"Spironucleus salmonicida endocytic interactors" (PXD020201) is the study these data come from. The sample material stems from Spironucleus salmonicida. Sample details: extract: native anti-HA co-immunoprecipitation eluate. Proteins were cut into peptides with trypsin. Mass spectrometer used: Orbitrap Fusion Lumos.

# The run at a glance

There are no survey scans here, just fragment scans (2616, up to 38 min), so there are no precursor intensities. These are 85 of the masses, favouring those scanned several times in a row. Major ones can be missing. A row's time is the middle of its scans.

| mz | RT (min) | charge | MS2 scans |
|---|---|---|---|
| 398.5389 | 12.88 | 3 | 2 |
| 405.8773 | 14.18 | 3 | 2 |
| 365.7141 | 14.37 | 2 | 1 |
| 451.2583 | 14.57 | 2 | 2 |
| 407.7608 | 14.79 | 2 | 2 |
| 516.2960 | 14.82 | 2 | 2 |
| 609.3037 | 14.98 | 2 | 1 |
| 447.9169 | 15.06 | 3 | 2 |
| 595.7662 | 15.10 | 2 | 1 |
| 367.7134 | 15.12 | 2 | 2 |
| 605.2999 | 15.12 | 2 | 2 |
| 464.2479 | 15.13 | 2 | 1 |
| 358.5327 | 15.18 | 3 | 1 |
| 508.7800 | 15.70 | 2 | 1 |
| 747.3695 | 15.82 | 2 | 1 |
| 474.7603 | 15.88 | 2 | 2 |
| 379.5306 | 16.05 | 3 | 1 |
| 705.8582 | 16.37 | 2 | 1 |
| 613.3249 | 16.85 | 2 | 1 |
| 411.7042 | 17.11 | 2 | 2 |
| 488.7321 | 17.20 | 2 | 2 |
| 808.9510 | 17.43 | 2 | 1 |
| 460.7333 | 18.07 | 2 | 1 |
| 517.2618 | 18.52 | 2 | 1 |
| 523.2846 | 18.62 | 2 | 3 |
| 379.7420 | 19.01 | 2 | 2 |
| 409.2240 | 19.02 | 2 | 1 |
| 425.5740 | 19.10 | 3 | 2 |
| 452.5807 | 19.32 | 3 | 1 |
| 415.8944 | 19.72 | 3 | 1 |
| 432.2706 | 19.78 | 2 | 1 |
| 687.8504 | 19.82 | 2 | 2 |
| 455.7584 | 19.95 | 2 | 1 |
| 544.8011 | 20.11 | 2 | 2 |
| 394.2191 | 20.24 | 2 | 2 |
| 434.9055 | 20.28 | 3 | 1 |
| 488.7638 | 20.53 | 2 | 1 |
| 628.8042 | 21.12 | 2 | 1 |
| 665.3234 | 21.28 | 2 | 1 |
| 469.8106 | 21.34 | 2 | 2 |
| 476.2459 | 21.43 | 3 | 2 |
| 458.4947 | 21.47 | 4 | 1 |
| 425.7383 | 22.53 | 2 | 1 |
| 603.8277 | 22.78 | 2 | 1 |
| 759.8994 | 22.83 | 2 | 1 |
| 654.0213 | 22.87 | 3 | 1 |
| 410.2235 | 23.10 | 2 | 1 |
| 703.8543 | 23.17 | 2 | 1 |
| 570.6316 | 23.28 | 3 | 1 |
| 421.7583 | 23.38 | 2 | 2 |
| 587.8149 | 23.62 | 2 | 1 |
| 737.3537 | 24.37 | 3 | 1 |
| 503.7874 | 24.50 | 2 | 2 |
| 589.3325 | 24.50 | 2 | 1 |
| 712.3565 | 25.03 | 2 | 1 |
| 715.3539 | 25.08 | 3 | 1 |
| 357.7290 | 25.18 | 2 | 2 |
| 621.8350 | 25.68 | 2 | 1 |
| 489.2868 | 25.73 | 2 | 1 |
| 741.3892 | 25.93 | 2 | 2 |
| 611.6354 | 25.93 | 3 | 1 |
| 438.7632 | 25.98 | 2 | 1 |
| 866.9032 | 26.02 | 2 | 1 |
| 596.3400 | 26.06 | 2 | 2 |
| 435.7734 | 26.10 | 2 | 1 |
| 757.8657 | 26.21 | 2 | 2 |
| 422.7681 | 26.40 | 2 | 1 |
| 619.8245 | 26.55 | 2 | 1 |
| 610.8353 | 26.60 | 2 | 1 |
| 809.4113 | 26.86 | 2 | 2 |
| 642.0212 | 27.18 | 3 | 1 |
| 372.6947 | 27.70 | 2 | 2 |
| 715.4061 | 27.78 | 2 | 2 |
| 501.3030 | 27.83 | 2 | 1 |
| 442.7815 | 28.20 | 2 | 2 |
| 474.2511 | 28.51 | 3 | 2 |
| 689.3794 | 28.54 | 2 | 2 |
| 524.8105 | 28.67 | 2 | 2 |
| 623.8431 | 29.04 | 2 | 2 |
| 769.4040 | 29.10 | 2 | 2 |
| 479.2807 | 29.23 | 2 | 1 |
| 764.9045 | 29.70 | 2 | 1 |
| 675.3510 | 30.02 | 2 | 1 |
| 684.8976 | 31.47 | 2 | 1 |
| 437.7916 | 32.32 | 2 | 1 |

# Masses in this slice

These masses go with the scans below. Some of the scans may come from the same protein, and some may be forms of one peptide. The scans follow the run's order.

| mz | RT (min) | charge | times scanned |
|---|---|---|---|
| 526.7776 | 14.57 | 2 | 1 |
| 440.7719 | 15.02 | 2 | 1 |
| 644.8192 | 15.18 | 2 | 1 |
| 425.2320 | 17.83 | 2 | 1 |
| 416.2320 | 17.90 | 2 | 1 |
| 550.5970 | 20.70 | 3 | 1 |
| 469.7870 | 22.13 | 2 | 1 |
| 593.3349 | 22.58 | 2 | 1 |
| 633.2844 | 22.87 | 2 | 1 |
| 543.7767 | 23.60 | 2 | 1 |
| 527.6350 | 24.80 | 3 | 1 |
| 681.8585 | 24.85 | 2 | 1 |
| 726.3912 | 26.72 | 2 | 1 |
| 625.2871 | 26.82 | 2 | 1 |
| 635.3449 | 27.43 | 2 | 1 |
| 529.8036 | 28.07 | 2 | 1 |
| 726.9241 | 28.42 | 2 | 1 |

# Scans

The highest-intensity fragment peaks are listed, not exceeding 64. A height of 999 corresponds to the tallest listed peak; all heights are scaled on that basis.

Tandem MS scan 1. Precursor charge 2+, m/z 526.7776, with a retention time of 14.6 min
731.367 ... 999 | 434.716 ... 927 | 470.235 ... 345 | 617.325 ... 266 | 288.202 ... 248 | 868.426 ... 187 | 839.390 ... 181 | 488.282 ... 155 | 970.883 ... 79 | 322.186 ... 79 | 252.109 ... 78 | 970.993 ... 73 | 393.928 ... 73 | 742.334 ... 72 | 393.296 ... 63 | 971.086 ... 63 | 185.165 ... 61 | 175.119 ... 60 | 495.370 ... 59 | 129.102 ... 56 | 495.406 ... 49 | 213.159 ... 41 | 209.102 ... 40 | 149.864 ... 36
Best hit: IAHNEAELR (prob. 99%)
Marked peaks:
- y(1), 175.119
- internal-AH, 209.102
- internal-HN, 252.109
- y(2), 288.202
- b(3), 322.186
- y(7)^2, 434.716
- y(8)^2, 470.235
- y(4), 488.282
- y(5), 617.325
- y(6), 731.367
- y(7), 868.426

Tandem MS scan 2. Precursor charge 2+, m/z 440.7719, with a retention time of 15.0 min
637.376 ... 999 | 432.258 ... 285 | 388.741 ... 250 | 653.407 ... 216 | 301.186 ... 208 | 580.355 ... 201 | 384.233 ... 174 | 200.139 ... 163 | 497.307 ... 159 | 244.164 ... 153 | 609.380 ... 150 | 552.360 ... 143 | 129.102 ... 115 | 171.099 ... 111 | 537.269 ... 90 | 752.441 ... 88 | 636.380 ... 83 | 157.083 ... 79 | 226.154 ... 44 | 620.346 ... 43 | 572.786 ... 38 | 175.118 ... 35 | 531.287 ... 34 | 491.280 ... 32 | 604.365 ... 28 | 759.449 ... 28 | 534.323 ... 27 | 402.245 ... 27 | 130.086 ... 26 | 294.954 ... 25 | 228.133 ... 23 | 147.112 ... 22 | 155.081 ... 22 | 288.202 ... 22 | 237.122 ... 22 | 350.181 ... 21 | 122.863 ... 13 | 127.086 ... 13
Best hit: NLRPVGPK (prob. 99%)
Marked peaks:
- internal-GP-CO, 127.086
- y(1)-H2O, 129.102
- y(1)-NH3, 130.086
- y(1), 147.112
- internal-GP, 155.081
- a(2), 200.139
- y(2)-H2O, 226.154
- b(2), 228.133
- y(2), 244.164
- y(3), 301.186
- b(3), 384.233
- precursor-NH3^2, 432.258
- y(5), 497.307
- a(5), 552.360
- b(5), 580.355
- a(6), 609.380
- b(6)-NH3, 620.346
- y(6)-NH3, 636.380
- b(6), 637.376
- y(6), 653.407

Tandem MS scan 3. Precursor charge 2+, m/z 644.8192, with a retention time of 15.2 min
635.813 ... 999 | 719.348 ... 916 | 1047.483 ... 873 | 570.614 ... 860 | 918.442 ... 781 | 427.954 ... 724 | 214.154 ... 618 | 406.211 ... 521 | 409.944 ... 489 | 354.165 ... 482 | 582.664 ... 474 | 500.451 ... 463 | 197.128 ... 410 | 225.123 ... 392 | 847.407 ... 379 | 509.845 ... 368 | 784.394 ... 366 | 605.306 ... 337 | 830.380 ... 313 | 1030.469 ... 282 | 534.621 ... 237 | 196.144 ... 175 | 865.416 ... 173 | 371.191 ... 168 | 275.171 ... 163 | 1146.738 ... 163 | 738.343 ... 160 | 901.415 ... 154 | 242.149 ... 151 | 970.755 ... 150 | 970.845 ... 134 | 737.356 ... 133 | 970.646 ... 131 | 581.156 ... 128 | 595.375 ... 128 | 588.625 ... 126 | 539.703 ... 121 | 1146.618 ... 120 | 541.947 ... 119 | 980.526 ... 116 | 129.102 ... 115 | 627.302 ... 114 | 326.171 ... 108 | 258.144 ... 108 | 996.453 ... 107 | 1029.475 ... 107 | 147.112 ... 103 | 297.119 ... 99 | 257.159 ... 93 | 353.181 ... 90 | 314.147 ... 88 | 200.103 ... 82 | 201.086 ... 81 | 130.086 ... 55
Best hit: QLEAQNAQMQK (prob. 99%)
Marked peaks:
- y(1)-H2O, 129.102
- y(1)-NH3, 130.086
- y(1), 147.112
- internal-AQ, 200.103
- internal-EA, 201.086
- a(2), 214.154
- b(2)-NH3, 225.123
- b(2), 242.149
- y(2)-H2O, 257.159
- y(2)-NH3, 258.144
- y(2), 275.171
- internal-AQN, 314.147
- b(3)-H2O, 353.181
- b(3)-NH3, 354.165
- b(3), 371.191
- y(3), 406.211
- y(5), 605.306
- precursor-H2O^2, 635.813
- y(6), 719.348
- b(7)-H2O, 737.356
- b(7)-NH3, 738.343
- y(7)-NH3, 830.380
- y(7), 847.407
- b(8)-H2O, 865.416
- y(8)-NH3, 901.415
- y(8), 918.442
- b(9)-H2O, 996.453
- y(9)-H2O, 1029.475
- y(9)-NH3, 1030.469
- y(9), 1047.483

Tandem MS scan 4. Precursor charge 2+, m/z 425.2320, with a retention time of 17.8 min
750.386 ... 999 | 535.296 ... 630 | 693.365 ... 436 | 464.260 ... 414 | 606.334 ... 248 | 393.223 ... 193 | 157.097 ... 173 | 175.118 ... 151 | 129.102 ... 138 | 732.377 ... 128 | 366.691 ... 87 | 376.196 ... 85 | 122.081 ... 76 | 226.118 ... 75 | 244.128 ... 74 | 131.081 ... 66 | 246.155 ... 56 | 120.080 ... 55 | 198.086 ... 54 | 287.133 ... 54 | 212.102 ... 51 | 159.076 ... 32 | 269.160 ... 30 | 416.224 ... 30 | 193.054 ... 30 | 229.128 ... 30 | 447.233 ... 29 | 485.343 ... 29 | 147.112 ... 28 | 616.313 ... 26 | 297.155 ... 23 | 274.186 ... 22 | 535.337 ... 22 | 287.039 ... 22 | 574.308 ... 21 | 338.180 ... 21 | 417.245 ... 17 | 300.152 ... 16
Best hit: VGSAAAFAR (prob. 99%)
Marked peaks:
- imm(F), 120.080
- a(2), 129.102
- internal-SA-CO, 131.081
- b(2), 157.097
- internal-SA, 159.076
- y(1), 175.118
- b(3)-H2O, 226.118
- y(2)-NH3, 229.128
- b(3), 244.128
- y(2), 246.155
- internal-GSAA, 287.133
- b(4)-H2O, 297.155
- y(7)-H2O^2, 338.180
- y(8)-H2O^2, 366.691
- y(3)-NH3, 376.196
- y(3), 393.223
- precursor-H2O^2, 416.224
- y(4)-NH3, 447.233
- y(4), 464.260
- y(5), 535.296
- y(6), 606.334
- y(7), 693.365
- y(8)-H2O, 732.377
- y(8), 750.386

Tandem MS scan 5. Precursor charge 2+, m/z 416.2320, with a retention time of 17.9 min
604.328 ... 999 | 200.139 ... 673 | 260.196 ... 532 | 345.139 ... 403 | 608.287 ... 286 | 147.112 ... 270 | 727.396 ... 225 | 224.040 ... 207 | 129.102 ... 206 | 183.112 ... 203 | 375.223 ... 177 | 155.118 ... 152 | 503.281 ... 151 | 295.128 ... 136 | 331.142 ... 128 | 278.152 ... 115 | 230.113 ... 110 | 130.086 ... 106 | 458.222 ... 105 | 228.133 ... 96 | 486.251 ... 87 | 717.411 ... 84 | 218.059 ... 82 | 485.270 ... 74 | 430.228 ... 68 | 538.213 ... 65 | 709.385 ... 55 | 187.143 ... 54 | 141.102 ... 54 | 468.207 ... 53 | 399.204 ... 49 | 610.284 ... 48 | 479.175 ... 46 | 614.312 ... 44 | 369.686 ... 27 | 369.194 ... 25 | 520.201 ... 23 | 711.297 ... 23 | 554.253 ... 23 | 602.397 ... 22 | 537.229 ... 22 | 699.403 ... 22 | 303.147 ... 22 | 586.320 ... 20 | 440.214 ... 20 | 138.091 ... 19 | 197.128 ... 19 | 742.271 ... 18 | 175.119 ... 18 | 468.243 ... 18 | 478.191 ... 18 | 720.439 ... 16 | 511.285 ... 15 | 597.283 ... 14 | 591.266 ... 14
Best hit: NLTQDIK (prob. 98%)
Marked peaks:
- y(1)-H2O, 129.102
- y(1)-NH3, 130.086
- y(1), 147.112
- a(2), 200.139
- b(2), 228.133
- internal-TQ, 230.113
- y(2), 260.196
- internal-TQD, 345.139
- y(3), 375.223
- b(4)-NH3, 440.214
- internal-LTQD, 458.222
- y(4)-H2O, 485.270
- y(4)-NH3, 486.251
- y(4), 503.281
- b(5)-H2O, 554.253
- y(5)-H2O, 586.320
- y(5), 604.328
- y(6)-H2O, 699.403
- y(6), 717.411

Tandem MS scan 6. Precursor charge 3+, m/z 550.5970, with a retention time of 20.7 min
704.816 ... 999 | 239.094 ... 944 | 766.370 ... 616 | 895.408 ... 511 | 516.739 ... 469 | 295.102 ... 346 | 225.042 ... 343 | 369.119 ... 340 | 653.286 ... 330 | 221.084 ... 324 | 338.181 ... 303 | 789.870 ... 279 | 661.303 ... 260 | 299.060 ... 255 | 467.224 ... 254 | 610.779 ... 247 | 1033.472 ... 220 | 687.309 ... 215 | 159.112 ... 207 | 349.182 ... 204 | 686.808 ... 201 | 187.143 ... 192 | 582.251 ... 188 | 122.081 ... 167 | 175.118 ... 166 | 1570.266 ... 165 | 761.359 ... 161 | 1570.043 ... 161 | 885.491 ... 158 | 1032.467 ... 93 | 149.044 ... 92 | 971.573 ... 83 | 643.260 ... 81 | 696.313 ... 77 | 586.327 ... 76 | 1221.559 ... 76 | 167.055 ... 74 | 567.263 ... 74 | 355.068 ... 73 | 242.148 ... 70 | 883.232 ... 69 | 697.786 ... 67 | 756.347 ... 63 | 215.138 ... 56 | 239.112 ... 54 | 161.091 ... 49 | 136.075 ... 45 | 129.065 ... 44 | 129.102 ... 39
Best hit: AGLSTSTHELADEYR (prob. 99%)
Marked peaks:
- b(2), 129.065
- imm(Y), 136.075
- y(1), 175.118
- internal-TH, 239.112
- b(3), 242.148
- y(2), 338.181
- y(3), 467.224
- y(8)^2, 516.739
- y(9)^2, 567.263
- y(4), 582.251
- y(10)^2, 610.779
- y(5), 653.286
- y(11)^2, 661.303
- y(12)^2, 704.816
- y(13)^2, 761.359
- y(6), 766.370
- y(14)^2, 789.870
- y(7), 895.408
- y(8), 1032.467

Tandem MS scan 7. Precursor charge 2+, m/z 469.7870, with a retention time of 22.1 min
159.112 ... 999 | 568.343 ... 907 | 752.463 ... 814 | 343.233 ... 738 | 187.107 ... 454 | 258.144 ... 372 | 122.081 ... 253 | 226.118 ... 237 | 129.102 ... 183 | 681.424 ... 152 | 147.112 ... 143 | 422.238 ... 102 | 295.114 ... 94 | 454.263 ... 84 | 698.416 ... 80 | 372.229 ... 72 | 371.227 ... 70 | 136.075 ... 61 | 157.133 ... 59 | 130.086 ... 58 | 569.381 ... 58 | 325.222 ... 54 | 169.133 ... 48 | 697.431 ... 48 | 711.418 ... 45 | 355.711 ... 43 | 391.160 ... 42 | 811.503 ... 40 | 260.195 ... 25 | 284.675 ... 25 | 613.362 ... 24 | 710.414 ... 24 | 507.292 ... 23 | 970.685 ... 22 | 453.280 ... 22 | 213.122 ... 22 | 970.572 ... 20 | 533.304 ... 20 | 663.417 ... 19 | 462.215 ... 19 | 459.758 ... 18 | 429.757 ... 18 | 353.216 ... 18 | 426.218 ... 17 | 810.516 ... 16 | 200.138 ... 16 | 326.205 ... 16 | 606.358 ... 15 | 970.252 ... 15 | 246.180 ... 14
Best hit: SVALPQPVK (prob. 99%)
Marked peaks:
- y(1)-H2O, 129.102
- y(1)-NH3, 130.086
- y(1), 147.112
- a(2), 159.112
- b(2), 187.107
- internal-PQ, 226.118
- y(2), 246.180
- b(3), 258.144
- y(5)^2, 284.675
- y(3)-H2O, 325.222
- y(3)-NH3, 326.205
- y(3), 343.233
- b(4)-H2O, 353.216
- b(4), 371.227
- internal-PQPV, 422.238
- y(4)-H2O, 453.280
- y(4)-NH3, 454.263
- y(5), 568.343
- y(6), 681.424
- y(7), 752.463

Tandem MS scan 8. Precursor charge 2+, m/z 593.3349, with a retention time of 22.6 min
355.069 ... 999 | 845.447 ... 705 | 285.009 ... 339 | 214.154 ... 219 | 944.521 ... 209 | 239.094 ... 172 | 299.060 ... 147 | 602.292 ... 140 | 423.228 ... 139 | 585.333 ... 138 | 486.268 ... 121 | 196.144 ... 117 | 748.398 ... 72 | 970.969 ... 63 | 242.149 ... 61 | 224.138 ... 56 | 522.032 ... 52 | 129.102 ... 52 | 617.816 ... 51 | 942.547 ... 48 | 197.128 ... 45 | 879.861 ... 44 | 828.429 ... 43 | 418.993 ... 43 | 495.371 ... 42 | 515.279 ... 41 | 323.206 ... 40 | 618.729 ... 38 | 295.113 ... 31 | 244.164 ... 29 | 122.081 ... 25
Best hit: QIVPYVNQPK (prob. 99%)
Marked peaks:
- y(1)-H2O, 129.102
- internal-VP, 197.128
- a(2), 214.154
- b(2)-H2O, 224.138
- b(2), 242.149
- y(2), 244.164
- b(3)-H2O, 323.206
- y(7)^2, 423.228
- y(4), 486.268
- y(5), 585.333
- internal-PYVNQ, 602.292
- y(6), 748.398
- y(7)-NH3, 828.429
- y(7), 845.447
- y(8), 944.521

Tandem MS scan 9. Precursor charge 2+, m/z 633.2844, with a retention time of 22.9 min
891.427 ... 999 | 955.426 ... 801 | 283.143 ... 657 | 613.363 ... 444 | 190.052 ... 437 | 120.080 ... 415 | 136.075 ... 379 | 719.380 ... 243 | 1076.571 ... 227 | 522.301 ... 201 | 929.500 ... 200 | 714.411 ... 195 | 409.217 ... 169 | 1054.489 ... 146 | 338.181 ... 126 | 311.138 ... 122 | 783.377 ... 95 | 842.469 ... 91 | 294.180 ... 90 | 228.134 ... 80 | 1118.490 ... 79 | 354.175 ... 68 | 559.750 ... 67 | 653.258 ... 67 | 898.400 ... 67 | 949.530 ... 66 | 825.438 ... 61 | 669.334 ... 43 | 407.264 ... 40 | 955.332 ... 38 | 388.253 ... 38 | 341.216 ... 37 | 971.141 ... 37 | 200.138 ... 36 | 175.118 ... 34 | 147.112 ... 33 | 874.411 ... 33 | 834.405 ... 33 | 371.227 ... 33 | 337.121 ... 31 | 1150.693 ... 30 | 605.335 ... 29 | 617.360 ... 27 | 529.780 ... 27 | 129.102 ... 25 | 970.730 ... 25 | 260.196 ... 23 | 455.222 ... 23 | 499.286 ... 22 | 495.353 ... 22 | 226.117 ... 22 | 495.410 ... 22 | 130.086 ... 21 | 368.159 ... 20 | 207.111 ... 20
Best hit: FYGDNM(ox)LAYR (prob. 99%)
Marked peaks:
- imm(F), 120.080
- imm(Y), 136.075
- y(1), 175.118
- a(2), 283.143
- b(2), 311.138
- y(2), 338.181
- b(3), 368.159
- y(3), 409.217
- y(4), 522.301
- y(9)^2, 559.750
- y(5)-CH4SO, 605.335
- y(5), 669.334
- y(6)-CH4SO, 719.380
- y(6), 783.377
- y(7)-CH4SO, 834.405
- y(8)-CH4SO, 891.427
- y(7), 898.400
- y(8), 955.426
- y(9)-CH4SO, 1054.489
- y(9), 1118.490

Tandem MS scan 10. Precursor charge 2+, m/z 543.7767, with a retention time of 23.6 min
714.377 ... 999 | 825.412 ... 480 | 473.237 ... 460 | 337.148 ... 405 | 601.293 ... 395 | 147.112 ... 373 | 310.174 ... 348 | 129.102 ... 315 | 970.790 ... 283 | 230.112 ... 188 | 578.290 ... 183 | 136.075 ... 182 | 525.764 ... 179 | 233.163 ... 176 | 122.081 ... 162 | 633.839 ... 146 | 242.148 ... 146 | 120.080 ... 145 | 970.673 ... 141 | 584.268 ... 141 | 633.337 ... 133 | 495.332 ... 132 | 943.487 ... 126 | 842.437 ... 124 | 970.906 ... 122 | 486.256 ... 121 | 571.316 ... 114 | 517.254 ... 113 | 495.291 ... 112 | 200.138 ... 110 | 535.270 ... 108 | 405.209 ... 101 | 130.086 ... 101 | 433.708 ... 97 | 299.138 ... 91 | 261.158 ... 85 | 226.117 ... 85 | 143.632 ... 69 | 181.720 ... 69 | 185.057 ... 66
Best hit: (ac)-TTQLQYYK (prob. 99%)
Marked peaks:
- y(1)-H2O, 129.102
- y(1)-NH3, 130.086
- imm(Y), 136.075
- y(1), 147.112
- internal-TQ, 230.112
- internal-QL, 242.148
- y(2), 310.174
- internal-LQY, 405.209
- y(3), 473.237
- b(4), 486.256
- y(4)-NH3, 584.268
- y(4), 601.293
- y(5), 714.377
- y(6)-NH3, 825.412
- y(6), 842.437
- y(7), 943.487

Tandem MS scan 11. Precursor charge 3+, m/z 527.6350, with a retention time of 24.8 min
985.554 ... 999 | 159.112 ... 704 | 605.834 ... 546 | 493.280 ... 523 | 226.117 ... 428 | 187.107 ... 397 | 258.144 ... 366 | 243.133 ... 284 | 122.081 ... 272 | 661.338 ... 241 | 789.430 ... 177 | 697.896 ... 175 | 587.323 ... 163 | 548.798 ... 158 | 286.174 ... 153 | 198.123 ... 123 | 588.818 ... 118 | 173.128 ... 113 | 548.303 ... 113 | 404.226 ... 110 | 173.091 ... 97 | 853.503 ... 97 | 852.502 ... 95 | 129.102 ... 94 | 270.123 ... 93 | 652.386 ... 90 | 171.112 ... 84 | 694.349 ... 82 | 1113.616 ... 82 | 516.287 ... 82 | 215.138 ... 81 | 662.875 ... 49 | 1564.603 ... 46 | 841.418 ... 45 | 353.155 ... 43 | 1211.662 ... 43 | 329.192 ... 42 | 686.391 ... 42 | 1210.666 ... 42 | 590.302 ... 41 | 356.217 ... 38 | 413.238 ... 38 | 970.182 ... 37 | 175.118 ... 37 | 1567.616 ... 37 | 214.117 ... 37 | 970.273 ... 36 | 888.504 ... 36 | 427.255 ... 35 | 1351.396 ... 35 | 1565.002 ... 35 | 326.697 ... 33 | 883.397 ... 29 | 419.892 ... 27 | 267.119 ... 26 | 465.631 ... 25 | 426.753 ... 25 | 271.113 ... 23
Against scan 7, this peptide measures about 642.32 Da heavier. Recurring here: that scan's b(2) and b(3). Moved by the same mass, divided by the ion's charge: that scan's y(1) to 789.430 (y(7) here), y(2) to 888.504 (y(8) here), y(3) to 985.554 (y(9) here), y(5) to 1210.666 (y(11) here), y(5)^2 to 605.834 (y(11)^2 here).
Best hit: SVALPQPVKANFPGR (prob. 99%)
Marked peaks:
- a(2), 159.112
- internal-VA, 171.112
- y(1), 175.118
- b(2), 187.107
- internal-PQ-CO, 198.123
- internal-PQ, 226.117
- b(3), 258.144
- y(3), 329.192
- y(9)^2, 493.280
- y(10)-NH3^2, 548.798
- y(5), 590.302
- y(11)^2, 605.834
- y(6), 661.338
- y(13)^2, 697.896
- y(7), 789.430
- y(8), 888.504
- y(9), 985.554
- y(10), 1113.616
- y(11), 1210.666
- y(11) isotope, 1211.662

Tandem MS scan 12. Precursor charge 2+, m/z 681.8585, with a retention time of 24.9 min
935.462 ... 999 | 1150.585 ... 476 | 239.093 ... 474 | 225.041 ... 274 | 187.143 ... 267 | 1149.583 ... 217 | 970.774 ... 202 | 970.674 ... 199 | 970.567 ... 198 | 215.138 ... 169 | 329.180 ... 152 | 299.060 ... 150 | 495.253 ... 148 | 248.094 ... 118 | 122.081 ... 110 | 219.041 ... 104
Best hit: TLNVSGLDSESLK (prob. 90%)
Marked peaks:
- a(2), 187.143
- b(2), 215.138
- b(3), 329.180
- y(9), 935.462

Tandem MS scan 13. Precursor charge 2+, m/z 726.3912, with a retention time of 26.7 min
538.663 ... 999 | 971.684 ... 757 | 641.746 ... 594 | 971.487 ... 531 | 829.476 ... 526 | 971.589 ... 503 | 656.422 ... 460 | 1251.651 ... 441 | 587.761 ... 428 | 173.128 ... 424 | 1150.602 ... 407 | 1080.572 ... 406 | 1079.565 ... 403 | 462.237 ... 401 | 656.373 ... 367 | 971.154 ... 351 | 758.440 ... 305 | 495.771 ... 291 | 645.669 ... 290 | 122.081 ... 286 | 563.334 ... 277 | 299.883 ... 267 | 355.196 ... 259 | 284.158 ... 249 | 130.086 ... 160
Best hit: SLTASYAIQELQK (prob. 90%)
Marked peaks:
- y(1)-NH3, 130.086
- a(2), 173.128
- b(3)-H2O, 284.158
- b(4)-H2O, 355.196
- y(6), 758.440
- y(7), 829.476
- y(9), 1079.565
- y(9) isotope, 1080.572
- y(10), 1150.602
- y(11), 1251.651

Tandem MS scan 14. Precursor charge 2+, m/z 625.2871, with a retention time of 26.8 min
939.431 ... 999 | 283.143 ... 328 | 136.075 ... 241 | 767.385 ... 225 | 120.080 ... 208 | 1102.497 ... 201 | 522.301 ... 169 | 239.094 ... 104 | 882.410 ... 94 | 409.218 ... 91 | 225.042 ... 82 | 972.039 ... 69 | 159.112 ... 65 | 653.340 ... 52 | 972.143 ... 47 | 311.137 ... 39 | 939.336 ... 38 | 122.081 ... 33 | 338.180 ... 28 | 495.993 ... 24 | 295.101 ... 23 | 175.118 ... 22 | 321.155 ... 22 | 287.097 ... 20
Compared with scan 9, the neutral mass is about 15.99 Da lighter. Shared peaks include that scan's b(2), y(1), y(2), y(3) and y(4). Shifted by that mass: that scan's y(5) to 653.340, y(6) to 767.385, y(7) to 882.410, y(8) to 939.431, y(9) to 1102.497.
Best hit: FYGDNMLAYR (prob. 99%)
Marked peaks:
- imm(F), 120.080
- imm(Y), 136.075
- y(1), 175.118
- a(2), 283.143
- internal-GDN, 287.097
- b(2), 311.137
- y(2)-NH3, 321.155
- y(2), 338.180
- y(3), 409.218
- y(4), 522.301
- y(5), 653.340
- y(6), 767.385
- y(7), 882.410
- y(8), 939.431
- y(9), 1102.497

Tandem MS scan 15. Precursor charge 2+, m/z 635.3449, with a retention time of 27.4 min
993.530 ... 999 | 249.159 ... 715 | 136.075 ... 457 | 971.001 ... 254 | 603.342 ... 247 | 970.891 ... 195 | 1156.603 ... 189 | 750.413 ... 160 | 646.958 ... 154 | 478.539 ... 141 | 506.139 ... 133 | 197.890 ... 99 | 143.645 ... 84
Best hit: IYGSVFSQLQK (prob. 90%)
Marked peaks:
- imm(Y), 136.075
- a(2), 249.159
- y(5), 603.342
- y(6), 750.413
- y(9), 993.530
- y(10), 1156.603

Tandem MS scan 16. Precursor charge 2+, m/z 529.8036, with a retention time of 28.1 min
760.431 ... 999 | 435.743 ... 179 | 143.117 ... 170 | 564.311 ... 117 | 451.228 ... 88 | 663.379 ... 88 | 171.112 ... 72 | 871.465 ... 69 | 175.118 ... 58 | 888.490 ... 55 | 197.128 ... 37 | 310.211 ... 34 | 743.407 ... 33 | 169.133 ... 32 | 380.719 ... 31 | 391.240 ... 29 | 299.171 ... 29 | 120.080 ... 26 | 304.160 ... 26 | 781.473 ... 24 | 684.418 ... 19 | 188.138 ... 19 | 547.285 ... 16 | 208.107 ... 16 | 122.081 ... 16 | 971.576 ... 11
Best hit: GLQPVLFER (prob. 99%)
Marked peaks:
- imm(F), 120.080
- a(2), 143.117
- internal-PV-CO, 169.133
- b(2), 171.112
- y(1), 175.118
- internal-PV, 197.128
- b(3), 299.171
- y(2), 304.160
- internal-PVL, 310.211
- y(6)^2, 380.719
- y(7)-H2O^2, 435.743
- y(3), 451.228
- y(4)-NH3, 547.285
- y(4), 564.311
- y(5), 663.379
- y(6)-NH3, 743.407
- y(6), 760.431
- y(7)-NH3, 871.465
- y(7), 888.490

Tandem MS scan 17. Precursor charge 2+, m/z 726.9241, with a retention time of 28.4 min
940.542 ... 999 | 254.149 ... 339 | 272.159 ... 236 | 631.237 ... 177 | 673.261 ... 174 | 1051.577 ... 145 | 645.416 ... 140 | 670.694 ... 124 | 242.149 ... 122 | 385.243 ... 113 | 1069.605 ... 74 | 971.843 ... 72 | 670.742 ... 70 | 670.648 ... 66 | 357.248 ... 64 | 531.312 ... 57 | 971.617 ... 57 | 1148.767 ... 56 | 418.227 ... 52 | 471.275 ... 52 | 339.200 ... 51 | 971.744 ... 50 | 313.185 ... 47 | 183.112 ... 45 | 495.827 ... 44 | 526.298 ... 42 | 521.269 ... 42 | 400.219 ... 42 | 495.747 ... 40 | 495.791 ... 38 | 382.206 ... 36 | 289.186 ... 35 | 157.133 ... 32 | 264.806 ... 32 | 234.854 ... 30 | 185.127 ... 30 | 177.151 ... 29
Best hit: LSALQPQLALEAAK (prob. 90%)
Marked peaks:
- internal-AL-CO, 157.133
- b(2)-H2O, 183.112
- internal-AL, 185.127
- internal-LQ, 242.149
- b(3)-H2O, 254.149
- b(3), 272.159
- y(3), 289.186
- internal-ALQ, 313.185
- internal-LQP, 339.200
- a(4), 357.248
- b(4), 385.243
- y(4)-H2O, 400.219
- y(4), 418.227
- y(5), 531.312
- y(9), 940.542
- y(10)-NH3, 1051.577

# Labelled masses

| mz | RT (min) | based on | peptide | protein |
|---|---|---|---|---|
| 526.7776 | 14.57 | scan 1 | IAHNEAELR | Uncharacterized protein (V6LG22) |
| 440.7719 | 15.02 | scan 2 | NLRPVGPK | Uncharacterized protein (V6LG22) |
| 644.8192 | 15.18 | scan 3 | QLEAQNAQMQK | Uncharacterized protein (V6LG22) |
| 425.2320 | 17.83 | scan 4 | VGSAAAFAR | Uncharacterized protein (V6LWW8) |
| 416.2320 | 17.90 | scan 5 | NLTQDIK | Long chain fatty acid CoA ligase (A0A9P8S1K9) |
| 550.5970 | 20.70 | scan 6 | AGLSTSTHELADEYR | Long chain fatty acid CoA ligase (A0A9P8S1K9) |
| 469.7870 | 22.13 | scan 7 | SVALPQPVK | Uncharacterized protein (V6LWW8) |
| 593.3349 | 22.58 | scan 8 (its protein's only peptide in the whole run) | QIVPYVNQPK | Mib_herc2 domain-containing protein (V6M003) (rests on one peptide) |
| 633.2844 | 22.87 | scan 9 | FYGDNM(ox)LAYR | Long chain fatty acid CoA ligase (A0A9P8S1K9) |
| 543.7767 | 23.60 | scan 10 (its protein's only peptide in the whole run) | (ac)-TTQLQYYK | Uncharacterized protein (A0A9P8LXS2) (rests on one peptide) |
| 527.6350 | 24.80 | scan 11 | SVALPQPVKANFPGR | Uncharacterized protein (V6LWW8) |
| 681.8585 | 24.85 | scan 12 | TLNVSGLDSESLK | Uncharacterized protein (V6LC72) |
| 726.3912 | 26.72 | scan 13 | SLTASYAIQELQK | Uncharacterized protein (V6LC72) |
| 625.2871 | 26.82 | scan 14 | FYGDNMLAYR | Long chain fatty acid CoA ligase (A0A9P8S1K9) |
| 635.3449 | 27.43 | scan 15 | IYGSVFSQLQK | Long chain fatty acid CoA ligase (A0A9P8S1K9) |
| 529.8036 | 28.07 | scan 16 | GLQPVLFER | Uncharacterized protein (V6LWW8) |
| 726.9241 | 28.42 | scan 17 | LSALQPQLALEAAK | Uncharacterized protein (V6LG22) |

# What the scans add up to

- Scans 1, 2, 3 and 17: 4 peptides of Uncharacterized protein (SS50377_16826, V6LG22). These scans cover residues 30-43, 55-62, 142-152 and 267-275 of its 677 residues.
- Scans 4, 7, 11 and 16: 4 peptides of Uncharacterized protein (SS50377_11039, V6LWW8). These scans cover residues 80-94, 146-154 and 250-258 of its 595 residues.
- Scans 5, 6, 9, 14 and 15: 4 peptides of Long chain fatty acid CoA ligase (SS50377_20163, A0A9P8S1K9). These scans cover residues 48-72, 358-364 and 381-391 of its 707 residues.
- Scans 12 and 13: 2 peptides of Uncharacterized protein (SS50377_18667, V6LC72). These scans cover residues 301-326 of its 557 residues.